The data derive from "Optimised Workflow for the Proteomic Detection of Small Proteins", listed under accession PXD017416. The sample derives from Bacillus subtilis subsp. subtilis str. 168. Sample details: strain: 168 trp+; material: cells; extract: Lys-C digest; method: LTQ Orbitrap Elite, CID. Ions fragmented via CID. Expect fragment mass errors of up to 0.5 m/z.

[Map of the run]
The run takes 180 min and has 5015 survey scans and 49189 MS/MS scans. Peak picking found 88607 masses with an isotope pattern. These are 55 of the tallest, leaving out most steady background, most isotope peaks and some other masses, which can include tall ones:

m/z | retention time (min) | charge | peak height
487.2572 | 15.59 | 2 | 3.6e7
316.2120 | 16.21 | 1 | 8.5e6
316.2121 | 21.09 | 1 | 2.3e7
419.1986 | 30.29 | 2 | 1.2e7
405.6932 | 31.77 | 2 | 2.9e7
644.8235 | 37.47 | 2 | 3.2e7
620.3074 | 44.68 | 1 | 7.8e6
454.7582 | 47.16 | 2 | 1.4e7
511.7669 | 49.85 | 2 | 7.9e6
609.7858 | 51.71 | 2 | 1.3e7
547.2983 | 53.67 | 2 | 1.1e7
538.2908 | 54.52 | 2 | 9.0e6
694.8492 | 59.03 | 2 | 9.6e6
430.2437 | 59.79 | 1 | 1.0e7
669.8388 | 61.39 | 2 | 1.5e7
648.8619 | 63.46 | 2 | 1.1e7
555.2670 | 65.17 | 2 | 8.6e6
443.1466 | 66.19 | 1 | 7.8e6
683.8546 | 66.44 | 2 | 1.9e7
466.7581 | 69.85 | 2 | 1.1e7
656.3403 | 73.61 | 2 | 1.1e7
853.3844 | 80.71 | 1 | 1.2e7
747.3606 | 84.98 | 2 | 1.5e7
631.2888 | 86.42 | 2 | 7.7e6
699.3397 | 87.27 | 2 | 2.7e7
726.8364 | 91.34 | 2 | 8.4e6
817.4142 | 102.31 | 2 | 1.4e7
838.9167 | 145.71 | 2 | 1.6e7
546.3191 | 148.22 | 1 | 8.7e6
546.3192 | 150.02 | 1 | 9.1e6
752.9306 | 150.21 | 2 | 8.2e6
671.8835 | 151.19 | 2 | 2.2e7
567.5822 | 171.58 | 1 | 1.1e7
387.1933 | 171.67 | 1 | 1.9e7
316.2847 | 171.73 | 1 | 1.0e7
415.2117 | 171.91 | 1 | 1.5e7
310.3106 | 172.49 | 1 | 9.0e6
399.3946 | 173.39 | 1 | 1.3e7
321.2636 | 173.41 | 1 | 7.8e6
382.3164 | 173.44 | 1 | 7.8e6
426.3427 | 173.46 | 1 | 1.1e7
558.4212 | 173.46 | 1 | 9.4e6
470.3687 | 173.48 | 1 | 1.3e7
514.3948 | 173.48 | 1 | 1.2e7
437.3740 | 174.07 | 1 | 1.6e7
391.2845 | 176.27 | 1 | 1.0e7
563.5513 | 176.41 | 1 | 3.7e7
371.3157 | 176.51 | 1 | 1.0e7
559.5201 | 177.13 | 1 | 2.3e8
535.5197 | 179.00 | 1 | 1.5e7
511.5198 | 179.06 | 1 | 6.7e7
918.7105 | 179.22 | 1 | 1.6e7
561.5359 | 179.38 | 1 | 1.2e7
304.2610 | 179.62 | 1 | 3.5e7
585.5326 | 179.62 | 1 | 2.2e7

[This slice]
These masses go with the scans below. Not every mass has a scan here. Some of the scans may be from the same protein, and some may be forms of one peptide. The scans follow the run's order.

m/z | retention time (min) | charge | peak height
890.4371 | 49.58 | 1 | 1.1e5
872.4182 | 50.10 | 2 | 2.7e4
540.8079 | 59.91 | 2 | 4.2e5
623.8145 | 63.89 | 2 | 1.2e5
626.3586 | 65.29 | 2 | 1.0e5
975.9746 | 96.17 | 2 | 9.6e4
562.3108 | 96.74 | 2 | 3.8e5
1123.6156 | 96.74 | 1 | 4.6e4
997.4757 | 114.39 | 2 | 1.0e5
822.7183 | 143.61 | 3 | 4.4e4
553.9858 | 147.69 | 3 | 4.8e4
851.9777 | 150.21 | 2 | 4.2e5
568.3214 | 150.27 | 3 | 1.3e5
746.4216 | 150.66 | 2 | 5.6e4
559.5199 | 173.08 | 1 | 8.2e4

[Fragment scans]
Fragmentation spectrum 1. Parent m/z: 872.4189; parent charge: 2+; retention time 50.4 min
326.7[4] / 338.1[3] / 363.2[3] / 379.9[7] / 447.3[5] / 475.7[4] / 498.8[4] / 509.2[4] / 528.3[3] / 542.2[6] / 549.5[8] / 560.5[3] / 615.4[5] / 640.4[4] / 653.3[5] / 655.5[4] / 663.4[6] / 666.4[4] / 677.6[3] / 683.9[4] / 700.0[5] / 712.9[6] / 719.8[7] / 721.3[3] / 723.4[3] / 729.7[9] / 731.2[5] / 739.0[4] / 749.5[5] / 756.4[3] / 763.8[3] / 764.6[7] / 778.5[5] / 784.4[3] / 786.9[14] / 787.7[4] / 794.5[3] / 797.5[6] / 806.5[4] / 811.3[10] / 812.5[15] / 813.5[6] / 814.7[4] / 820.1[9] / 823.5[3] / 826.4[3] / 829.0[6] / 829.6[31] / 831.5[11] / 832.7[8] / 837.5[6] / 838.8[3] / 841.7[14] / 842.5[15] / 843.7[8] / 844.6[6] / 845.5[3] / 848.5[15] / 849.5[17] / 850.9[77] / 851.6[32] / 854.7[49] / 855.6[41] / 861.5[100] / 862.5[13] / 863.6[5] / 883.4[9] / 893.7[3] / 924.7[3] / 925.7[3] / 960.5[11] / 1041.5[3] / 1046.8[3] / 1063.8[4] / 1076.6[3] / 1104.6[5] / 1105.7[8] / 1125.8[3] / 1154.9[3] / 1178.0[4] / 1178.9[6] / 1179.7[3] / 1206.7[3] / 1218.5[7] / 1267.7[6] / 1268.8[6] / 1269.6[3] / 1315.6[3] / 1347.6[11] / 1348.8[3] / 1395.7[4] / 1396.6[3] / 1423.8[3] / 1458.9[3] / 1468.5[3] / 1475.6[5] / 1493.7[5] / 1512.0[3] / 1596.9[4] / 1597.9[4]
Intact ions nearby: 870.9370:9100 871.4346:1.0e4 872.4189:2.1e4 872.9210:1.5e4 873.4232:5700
Peak assignments: 363.2 = y3 | 509.2 = b4-NH3 | 549.5 = y4 | 640.4 = b5 | 663.4 = y5 | 764.6 = y6 | 784.4 = b7 | 786.9 = y14++ | 861.5 = y7 | 862.5 = y7 isotope | 883.4 = b8 | 960.5 = y8 | 1104.6 = y10 | 1218.5 = y11 | 1347.6 = y12 | 1475.6 = y13 | 1493.7 = b13-NH3
Sequence: [+43.0058]-KPQENGSVPTNWESK
Certainty: likely, 75%
Competing matches: K[+43.0058]PQENGSVPTNWESK (long shot, 15%)
The doubt is over which residue is modified.

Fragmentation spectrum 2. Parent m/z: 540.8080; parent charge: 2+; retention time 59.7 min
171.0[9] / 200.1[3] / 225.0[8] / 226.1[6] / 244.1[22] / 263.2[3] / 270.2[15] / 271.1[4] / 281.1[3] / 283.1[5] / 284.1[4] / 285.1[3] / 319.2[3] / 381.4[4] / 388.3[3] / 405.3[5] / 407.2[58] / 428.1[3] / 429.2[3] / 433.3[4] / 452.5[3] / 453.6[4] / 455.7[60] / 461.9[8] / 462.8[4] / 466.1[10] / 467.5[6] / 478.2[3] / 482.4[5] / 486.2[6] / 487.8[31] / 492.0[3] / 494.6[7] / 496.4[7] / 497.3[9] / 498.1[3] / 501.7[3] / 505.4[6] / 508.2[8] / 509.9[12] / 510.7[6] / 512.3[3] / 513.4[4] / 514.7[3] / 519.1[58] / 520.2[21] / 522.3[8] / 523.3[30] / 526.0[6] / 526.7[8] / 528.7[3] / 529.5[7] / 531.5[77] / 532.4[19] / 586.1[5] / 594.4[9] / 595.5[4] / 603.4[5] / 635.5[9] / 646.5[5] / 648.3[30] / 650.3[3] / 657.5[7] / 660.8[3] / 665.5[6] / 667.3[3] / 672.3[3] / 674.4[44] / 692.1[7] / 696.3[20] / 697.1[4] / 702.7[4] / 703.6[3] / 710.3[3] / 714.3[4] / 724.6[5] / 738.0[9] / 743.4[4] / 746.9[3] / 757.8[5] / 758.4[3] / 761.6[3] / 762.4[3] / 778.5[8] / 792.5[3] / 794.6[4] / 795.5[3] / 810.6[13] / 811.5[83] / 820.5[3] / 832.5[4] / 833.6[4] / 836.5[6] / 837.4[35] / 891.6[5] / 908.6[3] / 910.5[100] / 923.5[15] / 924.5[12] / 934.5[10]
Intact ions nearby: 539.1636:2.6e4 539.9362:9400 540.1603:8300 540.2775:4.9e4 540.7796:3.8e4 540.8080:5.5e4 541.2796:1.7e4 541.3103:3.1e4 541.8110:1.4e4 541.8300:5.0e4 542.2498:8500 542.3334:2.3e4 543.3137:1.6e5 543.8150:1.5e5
Peak assignments: 171.0 = b2 | 244.1 = y2 | 270.2 = b3 | 407.2 = y3 | 455.7 = y7++ | 531.5 = parent-H2O++ | 648.3 = y5 | 674.4 = b6 | 811.5 = y6 | 820.5 = b7-NH3 | 837.4 = b7 | 910.5 = y7 | 934.5 = b8
Sequence: AVVYQIYPK
Certainty: near certain, 99%

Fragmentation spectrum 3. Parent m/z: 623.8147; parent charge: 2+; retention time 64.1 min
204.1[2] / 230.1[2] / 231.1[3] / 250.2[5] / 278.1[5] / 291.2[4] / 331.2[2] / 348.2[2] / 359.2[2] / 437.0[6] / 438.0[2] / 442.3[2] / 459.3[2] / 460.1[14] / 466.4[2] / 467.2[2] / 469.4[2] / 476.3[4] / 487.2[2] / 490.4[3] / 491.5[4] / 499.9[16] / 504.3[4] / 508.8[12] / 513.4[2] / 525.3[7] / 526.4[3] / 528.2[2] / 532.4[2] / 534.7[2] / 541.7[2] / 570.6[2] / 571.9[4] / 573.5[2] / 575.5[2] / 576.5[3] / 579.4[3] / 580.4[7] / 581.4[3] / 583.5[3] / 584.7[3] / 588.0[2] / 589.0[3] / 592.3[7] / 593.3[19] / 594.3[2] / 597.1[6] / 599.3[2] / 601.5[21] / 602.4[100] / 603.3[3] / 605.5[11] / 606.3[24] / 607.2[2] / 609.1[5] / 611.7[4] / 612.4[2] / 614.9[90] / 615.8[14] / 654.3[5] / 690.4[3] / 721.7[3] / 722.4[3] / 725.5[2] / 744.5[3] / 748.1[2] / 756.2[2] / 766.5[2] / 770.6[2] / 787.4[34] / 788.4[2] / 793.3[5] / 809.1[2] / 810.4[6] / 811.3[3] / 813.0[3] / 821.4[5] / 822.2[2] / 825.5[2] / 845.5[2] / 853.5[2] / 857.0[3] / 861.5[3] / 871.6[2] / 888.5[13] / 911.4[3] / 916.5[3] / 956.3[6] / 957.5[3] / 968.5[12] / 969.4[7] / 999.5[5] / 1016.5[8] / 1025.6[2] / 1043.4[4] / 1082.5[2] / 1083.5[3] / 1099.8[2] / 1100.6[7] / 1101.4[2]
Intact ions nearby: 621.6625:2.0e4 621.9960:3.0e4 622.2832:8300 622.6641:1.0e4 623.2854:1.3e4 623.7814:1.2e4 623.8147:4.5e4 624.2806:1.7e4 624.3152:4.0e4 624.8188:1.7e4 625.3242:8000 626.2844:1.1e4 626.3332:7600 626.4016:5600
Peak assignments: 231.1 = b2 | 331.2 = a3 | 359.2 = b3 | 442.3 = b4-H2O | 460.1 = b4 | 499.9 = y7-H2O++ | 504.3 = y3 | 508.8 = y7++ | 614.9 = parent-H2O++ | 690.4 = y4 | 787.4 = y5 | 788.4 = y5 isotope | 888.5 = y6 | 911.4 = b7-H2O | 999.5 = y7-NH3 | 1016.5 = y7 | 1082.5 = b8-H2O | 1083.5 = b8-NH3 | 1100.6 = b8 | 1101.4 = b8 isotope
Sequence: TEQTPWWK[+43.0058]K
Certainty: very likely, 90%

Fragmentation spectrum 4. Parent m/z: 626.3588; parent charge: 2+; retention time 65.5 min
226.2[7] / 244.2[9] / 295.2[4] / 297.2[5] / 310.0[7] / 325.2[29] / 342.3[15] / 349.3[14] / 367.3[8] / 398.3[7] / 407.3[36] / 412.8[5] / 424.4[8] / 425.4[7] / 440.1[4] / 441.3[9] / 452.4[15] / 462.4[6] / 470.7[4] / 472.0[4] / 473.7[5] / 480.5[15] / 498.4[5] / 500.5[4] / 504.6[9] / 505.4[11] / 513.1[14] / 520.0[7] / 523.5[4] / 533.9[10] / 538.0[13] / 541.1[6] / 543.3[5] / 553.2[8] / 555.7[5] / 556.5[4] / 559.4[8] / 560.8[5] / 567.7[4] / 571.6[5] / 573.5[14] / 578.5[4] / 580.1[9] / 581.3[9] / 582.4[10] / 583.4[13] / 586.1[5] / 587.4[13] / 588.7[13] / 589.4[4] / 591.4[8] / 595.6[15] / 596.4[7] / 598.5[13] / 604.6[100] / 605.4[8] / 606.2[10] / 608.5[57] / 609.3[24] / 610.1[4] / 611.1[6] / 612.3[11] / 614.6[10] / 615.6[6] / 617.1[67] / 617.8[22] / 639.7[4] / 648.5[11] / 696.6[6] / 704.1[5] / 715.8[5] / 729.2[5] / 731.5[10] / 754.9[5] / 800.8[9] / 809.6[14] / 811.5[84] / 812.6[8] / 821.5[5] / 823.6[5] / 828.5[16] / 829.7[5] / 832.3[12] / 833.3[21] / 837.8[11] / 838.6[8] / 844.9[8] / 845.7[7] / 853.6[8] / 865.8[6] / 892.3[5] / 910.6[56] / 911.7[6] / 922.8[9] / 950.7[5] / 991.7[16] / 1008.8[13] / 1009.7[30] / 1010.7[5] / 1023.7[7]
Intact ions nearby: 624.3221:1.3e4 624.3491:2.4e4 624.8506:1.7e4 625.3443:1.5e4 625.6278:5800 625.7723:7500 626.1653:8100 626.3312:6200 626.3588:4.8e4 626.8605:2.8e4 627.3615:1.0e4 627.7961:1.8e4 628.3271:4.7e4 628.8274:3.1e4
Against scan 2, the neutral mass is about 171.10 Da heavier. The peaks in common include scan 2's y2, y3, y5, y6 and y7. Shifted by that mass: that scan's b2 to 342.3 (b3 here), b3 to 441.3 (b4 here), b7 to 1008.8 (b8 here).
Peak assignments: 244.2 = y2 | 342.3 = b3 | 407.3 = y3 | 424.4 = b4-NH3 | 441.3 = b4 | 587.4 = b5-NH3 | 604.6 = b5 | 617.1 = parent-H2O++ | 648.5 = y5 | 811.5 = y6 | 812.6 = y6 isotope | 828.5 = b7-NH3 | 910.6 = y7 | 911.7 = y7 isotope | 991.7 = b8-NH3 or y8-H2O | 1008.8 = b8 | 1009.7 = y8 | 1010.7 = y8 isotope
Sequence: K[+43.0058]AVVYQIYPK
Certainty: toss-up, 55%
Competing matches: [+43.0058]-KAVVYQIYPK (long shot, 30%)
The doubt is over which residue is modified.

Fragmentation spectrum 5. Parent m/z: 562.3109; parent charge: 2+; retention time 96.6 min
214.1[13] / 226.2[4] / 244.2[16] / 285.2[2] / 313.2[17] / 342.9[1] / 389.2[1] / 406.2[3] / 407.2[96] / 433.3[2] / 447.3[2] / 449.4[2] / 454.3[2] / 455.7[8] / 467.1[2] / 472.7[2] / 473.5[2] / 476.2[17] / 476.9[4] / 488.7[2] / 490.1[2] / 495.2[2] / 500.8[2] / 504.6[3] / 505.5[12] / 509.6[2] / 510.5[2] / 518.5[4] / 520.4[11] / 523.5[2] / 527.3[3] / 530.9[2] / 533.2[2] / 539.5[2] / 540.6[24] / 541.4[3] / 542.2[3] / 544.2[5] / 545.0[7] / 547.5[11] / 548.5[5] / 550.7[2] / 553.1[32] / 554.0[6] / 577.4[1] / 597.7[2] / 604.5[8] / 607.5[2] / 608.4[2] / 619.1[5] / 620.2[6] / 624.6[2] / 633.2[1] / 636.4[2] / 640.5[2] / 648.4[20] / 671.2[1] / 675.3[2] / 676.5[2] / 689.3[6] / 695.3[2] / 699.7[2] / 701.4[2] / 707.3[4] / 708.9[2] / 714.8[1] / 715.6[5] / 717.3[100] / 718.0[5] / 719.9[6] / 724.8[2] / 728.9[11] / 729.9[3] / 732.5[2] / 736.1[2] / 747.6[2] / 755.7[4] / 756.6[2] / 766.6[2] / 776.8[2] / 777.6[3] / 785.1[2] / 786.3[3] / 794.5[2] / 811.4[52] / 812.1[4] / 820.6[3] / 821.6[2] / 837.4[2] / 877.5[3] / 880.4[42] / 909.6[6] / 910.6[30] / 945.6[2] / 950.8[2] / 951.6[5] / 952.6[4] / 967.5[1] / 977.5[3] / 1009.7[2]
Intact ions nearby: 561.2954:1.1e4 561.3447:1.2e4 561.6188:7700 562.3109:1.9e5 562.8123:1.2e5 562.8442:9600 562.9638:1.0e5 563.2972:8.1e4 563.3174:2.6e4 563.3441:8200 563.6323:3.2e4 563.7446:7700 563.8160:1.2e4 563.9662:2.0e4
Compared with scan 2, this peptide measures about 43.01 Da heavier. Recurring here: that scan's y2, y3, y5, y6 and y7. Moved by the same mass: that scan's b2 to 214.1, b3 to 313.2, b6 to 717.3, b7 to 880.4, b8 to 977.5.
Peak assignments: 214.1 = b2 | 226.2 = y2-H2O | 244.2 = y2 | 313.2 = b3 | 407.2 = y3 | 476.2 = b4 | 505.5 = y8++ | 520.4 = y4 | 553.1 = parent-H2O++ | 648.4 = y5 | 717.3 = b6 | 811.4 = y6 | 880.4 = b7 | 910.6 = y7 | 977.5 = b8 | 1009.7 = y8
Sequence: [+43.0058]-AVVYQIYPK
Certainty: very likely, 90%

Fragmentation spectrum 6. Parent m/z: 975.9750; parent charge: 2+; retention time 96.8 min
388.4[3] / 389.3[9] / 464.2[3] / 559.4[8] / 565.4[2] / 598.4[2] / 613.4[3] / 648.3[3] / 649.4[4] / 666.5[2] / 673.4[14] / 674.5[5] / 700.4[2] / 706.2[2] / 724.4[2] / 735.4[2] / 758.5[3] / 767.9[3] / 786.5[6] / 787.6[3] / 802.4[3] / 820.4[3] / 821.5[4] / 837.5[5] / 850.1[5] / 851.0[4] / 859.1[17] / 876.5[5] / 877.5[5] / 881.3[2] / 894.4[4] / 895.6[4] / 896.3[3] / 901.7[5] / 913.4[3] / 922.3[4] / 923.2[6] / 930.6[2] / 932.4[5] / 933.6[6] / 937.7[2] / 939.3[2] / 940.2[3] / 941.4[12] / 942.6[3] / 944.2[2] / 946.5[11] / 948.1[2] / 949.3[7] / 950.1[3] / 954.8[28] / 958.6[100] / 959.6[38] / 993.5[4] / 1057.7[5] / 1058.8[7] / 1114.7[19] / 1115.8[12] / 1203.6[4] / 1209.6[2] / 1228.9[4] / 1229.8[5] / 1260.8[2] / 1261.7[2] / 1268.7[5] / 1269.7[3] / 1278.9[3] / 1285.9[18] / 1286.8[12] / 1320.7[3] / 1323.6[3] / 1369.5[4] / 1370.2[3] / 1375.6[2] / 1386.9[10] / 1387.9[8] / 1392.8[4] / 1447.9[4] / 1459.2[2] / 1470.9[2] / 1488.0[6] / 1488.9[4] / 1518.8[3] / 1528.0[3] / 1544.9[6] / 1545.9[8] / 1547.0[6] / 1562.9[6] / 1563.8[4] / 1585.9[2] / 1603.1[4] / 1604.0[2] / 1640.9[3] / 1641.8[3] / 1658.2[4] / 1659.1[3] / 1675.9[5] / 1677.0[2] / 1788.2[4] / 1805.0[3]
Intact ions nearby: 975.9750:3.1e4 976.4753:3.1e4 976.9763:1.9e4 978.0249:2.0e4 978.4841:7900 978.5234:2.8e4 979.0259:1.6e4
Peak assignments: 389.3 = y3 | 464.2 = b4 | 559.4 = y5 | 565.4 = b5 | 648.3 = b6-H2O | 649.4 = b6-NH3 | 666.5 = b6 | 673.4 = y6 | 674.5 = y6 isotope | 706.2 = b7-NH3 | 786.5 = y7 | 787.6 = y7 isotope | 820.4 = b8-NH3 | 837.5 = b8 | 859.1 = y17++ | 876.5 = b9-H2O | 894.4 = b9 | 901.7 = y8 | 958.6 = y9 | 959.6 = y9 isotope | 993.5 = b10 | 1057.7 = y10 | 1114.7 = y11 | 1115.8 = y11 isotope | 1260.8 = b13-H2O | 1261.7 = b13-NH3 | 1268.7 = y13-NH3 | 1269.7 = y13-NH3 isotope | 1285.9 = y13 | 1286.8 = y13 isotope | 1375.6 = b14-NH3 | 1386.9 = y14 | 1387.9 = y14 isotope | 1392.8 = b14 | 1470.9 = y15-NH3 | 1488.0 = y15 | 1488.9 = y15 isotope | 1544.9 = b16-H2O | 1545.9 = b16-NH3 | 1547.0 = b16-NH3 isotope | 1562.9 = b16 | 1563.8 = b16 isotope | 1585.9 = y16-NH3 | 1675.9 = b17 | 1677.0 = b17 isotope | 1805.0 = b18
Sequence: SFNDTTGNGVGDLNGIIEK
Certainty: near certain, 99%

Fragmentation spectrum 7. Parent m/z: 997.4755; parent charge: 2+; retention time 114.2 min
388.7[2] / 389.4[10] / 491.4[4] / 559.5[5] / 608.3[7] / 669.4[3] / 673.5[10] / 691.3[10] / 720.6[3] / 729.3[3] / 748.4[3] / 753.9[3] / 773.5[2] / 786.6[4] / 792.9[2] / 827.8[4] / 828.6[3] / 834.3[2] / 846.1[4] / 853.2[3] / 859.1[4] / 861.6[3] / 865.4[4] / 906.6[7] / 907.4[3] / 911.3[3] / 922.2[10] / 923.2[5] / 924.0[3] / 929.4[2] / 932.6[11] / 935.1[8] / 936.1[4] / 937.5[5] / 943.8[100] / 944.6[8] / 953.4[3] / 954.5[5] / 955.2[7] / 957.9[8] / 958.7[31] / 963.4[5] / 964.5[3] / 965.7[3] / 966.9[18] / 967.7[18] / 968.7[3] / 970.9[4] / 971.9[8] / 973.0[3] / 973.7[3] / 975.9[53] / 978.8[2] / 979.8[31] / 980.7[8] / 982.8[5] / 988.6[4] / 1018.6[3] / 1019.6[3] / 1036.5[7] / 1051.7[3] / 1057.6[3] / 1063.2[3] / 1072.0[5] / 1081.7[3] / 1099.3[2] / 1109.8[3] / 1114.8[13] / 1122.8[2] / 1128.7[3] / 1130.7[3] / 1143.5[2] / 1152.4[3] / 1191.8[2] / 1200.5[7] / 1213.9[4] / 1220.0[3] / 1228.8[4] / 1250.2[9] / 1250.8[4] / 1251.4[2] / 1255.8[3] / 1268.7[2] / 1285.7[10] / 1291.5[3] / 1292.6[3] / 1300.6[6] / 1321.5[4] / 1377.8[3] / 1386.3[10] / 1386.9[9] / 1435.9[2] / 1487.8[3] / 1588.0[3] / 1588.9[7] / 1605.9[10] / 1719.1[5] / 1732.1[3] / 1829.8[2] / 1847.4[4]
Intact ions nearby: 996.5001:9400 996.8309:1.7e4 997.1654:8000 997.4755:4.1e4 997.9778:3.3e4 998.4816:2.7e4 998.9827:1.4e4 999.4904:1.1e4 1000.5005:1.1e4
Against scan 6, the neutral mass is about 43.00 Da heavier. Recurring here: that scan's y6, y7, y9, y10, y11, y13, y14 and y15. Shifted by that mass: scan 6's b5 to 608.3, b9 to 937.5, b10 to 1036.5, b14 to 1435.9, b16 to 1605.9.
Peak assignments: 389.4 = y3 | 559.5 = y5 | 608.3 = b5 | 673.5 = y6 | 691.3 = b6-H2O | 748.4 = b7-H2O | 786.6 = y7 | 932.6 = y18++ | 937.5 = b9 | 958.7 = y9 | 1018.6 = b10-H2O | 1019.6 = b10-NH3 | 1036.5 = b10 | 1057.6 = y10 | 1114.8 = y11 | 1228.8 = y12 | 1268.7 = y13-NH3 | 1285.7 = y13 | 1386.9 = y14 | 1435.9 = b14 | 1487.8 = y15 | 1588.9 = b16-NH3 | 1605.9 = b16 | 1719.1 = b17
Sequence: [+43.0058]-SFNDTTGNGVGDLNGIIEK
Certainty: very likely, 85%

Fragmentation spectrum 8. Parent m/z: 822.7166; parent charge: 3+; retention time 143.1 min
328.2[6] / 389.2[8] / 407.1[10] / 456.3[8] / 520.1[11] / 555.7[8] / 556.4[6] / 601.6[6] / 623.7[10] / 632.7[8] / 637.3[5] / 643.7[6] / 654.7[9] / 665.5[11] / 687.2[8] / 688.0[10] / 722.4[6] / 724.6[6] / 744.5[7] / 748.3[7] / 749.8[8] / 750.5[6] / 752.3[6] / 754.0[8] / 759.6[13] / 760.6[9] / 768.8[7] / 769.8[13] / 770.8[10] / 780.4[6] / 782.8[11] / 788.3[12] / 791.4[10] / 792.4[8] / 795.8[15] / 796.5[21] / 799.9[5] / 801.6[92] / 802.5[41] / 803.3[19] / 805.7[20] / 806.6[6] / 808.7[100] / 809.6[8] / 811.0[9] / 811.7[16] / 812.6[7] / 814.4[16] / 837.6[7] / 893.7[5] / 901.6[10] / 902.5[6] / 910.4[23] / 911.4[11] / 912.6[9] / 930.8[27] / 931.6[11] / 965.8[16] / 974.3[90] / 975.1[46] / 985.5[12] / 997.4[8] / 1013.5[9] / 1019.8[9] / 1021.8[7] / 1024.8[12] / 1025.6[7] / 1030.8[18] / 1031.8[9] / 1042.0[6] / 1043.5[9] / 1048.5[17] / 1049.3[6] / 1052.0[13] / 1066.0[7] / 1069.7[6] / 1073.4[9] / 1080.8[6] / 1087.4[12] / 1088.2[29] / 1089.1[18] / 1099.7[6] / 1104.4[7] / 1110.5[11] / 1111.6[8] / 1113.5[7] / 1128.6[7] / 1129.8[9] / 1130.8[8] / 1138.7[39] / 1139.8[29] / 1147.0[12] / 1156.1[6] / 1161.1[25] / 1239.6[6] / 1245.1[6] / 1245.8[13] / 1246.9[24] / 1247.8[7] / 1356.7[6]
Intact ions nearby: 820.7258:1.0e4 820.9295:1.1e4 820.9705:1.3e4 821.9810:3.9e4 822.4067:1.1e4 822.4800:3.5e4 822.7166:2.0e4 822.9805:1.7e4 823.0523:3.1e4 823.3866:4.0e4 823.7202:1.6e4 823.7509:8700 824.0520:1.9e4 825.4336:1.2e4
Peak assignments: 389.2 = b3-H2O | 407.1 = b3 | 520.1 = b4 | 665.5 = y5 | 722.4 = b12++ | 759.6 = y19+++ | 796.5 = y6 | 805.7 = y13++ | 901.6 = b15++ | 910.4 = y7 | 911.4 = y7 isotope | 930.8 = y15++ | 974.3 = y16++ | 985.5 = a8 | 1013.5 = b8 | 1030.8 = y17++ | 1052.0 = b17++ | 1088.2 = y18++ | 1110.5 = y9 | 1111.6 = y9 isotope | 1128.6 = b9 | 1138.7 = y19++ | 1239.6 = y10 | 1356.7 = b11
Sequence: [+43.0058]-FTDISSYRDVESLNMYHAFK
Certainty: likely, 80%

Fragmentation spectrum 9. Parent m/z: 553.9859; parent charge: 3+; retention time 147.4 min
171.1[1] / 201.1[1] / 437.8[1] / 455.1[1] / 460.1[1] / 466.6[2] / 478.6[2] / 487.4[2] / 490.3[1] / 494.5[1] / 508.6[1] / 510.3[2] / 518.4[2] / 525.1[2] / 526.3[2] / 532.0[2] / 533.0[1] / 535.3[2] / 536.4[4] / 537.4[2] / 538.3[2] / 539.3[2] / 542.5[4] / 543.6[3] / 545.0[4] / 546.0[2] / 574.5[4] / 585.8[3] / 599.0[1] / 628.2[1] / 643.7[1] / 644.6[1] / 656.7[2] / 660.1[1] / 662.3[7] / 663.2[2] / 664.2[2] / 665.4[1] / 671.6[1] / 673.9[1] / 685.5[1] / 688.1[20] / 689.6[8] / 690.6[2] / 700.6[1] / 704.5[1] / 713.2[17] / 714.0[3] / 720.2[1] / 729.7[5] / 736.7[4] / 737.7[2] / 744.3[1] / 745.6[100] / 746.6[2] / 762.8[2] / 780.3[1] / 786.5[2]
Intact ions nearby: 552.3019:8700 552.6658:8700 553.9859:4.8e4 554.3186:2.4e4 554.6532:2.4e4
Peak assignments: 487.4 = b9++ | 574.5 = y5 | 585.8 = y10++ | 688.1 = y12++ | 745.6 = y13++
Sequence: GIDGFRLDVINLISK
Certainty: near certain, 99%

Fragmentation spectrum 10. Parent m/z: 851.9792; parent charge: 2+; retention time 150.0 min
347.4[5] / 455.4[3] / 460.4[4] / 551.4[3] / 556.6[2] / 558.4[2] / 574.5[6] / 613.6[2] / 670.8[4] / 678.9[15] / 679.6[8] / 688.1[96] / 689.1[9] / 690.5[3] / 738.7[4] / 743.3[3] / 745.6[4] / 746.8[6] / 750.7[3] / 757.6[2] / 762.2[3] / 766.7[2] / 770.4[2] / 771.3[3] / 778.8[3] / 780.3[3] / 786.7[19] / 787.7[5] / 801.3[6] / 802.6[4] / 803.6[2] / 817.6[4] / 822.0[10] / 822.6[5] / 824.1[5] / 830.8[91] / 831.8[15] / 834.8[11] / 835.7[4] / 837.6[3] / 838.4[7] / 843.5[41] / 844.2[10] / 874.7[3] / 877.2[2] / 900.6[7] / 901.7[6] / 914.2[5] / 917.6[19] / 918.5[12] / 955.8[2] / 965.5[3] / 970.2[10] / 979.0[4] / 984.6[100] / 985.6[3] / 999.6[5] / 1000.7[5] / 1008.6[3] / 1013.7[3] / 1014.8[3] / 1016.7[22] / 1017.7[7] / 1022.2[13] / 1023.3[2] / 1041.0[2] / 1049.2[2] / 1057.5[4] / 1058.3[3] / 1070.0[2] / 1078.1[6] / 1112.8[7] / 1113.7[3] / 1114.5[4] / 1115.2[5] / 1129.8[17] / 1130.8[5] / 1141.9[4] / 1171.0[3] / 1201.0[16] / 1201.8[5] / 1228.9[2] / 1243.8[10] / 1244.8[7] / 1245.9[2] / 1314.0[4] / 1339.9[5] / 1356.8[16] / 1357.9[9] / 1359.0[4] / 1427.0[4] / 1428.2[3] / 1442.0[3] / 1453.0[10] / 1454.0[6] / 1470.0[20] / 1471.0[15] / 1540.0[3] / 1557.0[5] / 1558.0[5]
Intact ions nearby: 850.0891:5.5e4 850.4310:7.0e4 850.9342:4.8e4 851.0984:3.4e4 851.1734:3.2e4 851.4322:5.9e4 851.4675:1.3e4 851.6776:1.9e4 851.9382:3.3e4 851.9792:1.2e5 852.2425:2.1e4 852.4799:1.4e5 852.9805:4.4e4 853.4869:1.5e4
Against scan 9, this peptide measures about 43.01 Da heavier. Recurring here: that scan's y5, y12++ and y13++.
Peak assignments: 347.4 = y3 | 460.4 = y4 | 574.5 = y5 | 678.9 = b12++ or y12-H2O++ | 688.1 = y12++ | 745.6 = y13++ | 786.7 = y7 | 787.7 = y7 isotope | 802.6 = b7 | 803.6 = b7 isotope | 900.6 = b8-NH3 | 917.6 = b8 | 918.5 = b8 isotope | 999.6 = b9-NH3 | 1014.8 = y9 | 1016.7 = b9 | 1017.7 = b9 isotope | 1112.8 = b10-NH3 | 1113.7 = b10-NH3 isotope | 1129.8 = b10 | 1130.8 = b10 isotope | 1243.8 = b11 | 1244.8 = b11 isotope | 1339.9 = b12-NH3 | 1356.8 = b12 | 1442.0 = a13 | 1453.0 = b13-NH3 | 1454.0 = b13-NH3 isotope | 1470.0 = b13 | 1471.0 = b13 isotope | 1540.0 = b14-NH3 | 1557.0 = b14 | 1558.0 = b14 isotope
Sequence: [+43.0058]-GIDGFRLDVINLISK
Certainty: very likely, 85%

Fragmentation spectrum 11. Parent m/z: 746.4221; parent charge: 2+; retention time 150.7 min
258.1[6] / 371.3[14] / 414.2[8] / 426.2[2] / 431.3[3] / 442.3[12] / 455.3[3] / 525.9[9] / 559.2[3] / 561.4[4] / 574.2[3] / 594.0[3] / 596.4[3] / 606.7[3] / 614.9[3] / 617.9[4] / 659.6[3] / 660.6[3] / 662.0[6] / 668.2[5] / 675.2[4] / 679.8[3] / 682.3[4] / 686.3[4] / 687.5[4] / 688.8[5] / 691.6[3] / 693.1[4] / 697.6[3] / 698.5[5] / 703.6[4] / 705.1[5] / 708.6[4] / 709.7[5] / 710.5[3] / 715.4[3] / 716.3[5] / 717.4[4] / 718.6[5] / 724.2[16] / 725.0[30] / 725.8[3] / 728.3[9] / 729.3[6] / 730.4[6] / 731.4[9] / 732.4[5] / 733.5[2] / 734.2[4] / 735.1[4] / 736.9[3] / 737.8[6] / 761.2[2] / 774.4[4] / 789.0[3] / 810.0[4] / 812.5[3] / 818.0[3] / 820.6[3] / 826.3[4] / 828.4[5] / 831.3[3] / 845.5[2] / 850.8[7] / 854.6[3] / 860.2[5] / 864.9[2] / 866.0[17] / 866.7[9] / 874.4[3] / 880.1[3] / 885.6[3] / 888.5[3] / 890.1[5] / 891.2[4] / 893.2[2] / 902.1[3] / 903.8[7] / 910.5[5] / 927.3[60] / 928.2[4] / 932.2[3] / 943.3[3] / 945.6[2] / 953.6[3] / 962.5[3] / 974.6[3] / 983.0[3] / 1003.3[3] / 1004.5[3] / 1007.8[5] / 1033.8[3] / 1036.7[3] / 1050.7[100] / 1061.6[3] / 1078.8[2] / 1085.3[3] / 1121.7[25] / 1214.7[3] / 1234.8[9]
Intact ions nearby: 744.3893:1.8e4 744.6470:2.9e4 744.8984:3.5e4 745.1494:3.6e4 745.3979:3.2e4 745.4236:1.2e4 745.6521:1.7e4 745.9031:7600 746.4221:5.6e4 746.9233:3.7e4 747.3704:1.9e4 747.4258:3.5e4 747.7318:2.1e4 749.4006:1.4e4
Peak assignments: 371.3 = b3 | 414.2 = a4 or y3-NH3 | 431.3 = y3 | 442.3 = b4 | 525.9 = y8++ | 686.3 = b6 | 691.6 = y5 | 953.6 = y7 | 1050.7 = y8 | 1061.6 = b9 | 1121.7 = y9 | 1214.7 = b10-H2O | 1234.8 = y10
Sequence: WALAPFDFLK[+43.0058]LK
Certainty: toss-up, 60%
Competing matches: WALAPFDFLKLK[+43.0058] (long shot, 30%)
The doubt is over which residue is modified.

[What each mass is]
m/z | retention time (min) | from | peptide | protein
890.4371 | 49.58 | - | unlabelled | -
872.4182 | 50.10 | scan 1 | [+43.0058]-KPQENGSVPTNWESK (site uncertain) | treA
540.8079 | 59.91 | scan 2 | AVVYQIYPK | treA
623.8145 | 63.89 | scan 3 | TEQTPWWK[+43.0058]K | treA
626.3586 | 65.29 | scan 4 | K[+43.0058]AVVYQIYPK (site uncertain) | treA
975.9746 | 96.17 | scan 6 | SFNDTTGNGVGDLNGIIEK | treA
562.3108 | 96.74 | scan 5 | [+43.0058]-AVVYQIYPK | treA
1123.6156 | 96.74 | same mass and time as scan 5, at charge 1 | [+43.0058]-AVVYQIYPK | treA
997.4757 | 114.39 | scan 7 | [+43.0058]-SFNDTTGNGVGDLNGIIEK | treA
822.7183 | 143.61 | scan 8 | [+43.0058]-FTDISSYRDVESLNMYHAFK (uncertain) | treA, if the peptide is right
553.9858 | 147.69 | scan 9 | GIDGFRLDVINLISK | treA
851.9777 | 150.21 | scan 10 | [+43.0058]-GIDGFRLDVINLISK | treA
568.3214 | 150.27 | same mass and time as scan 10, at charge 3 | [+43.0058]-GIDGFRLDVINLISK | treA
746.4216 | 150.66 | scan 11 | WALAPFDFLK[+43.0058]LK (site uncertain) | treA
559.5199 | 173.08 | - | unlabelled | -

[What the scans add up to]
- Scans 1, 2, 3, 4, 5, 6, 7, 9, 10 and 11: 7 peptides of Trehalose-6-phosphate hydrolase (treA, P39795). These scans cover residues 3-39, 133-147, 196-210 and 293-304 of its 561 residues. Scan 8 may belong here too.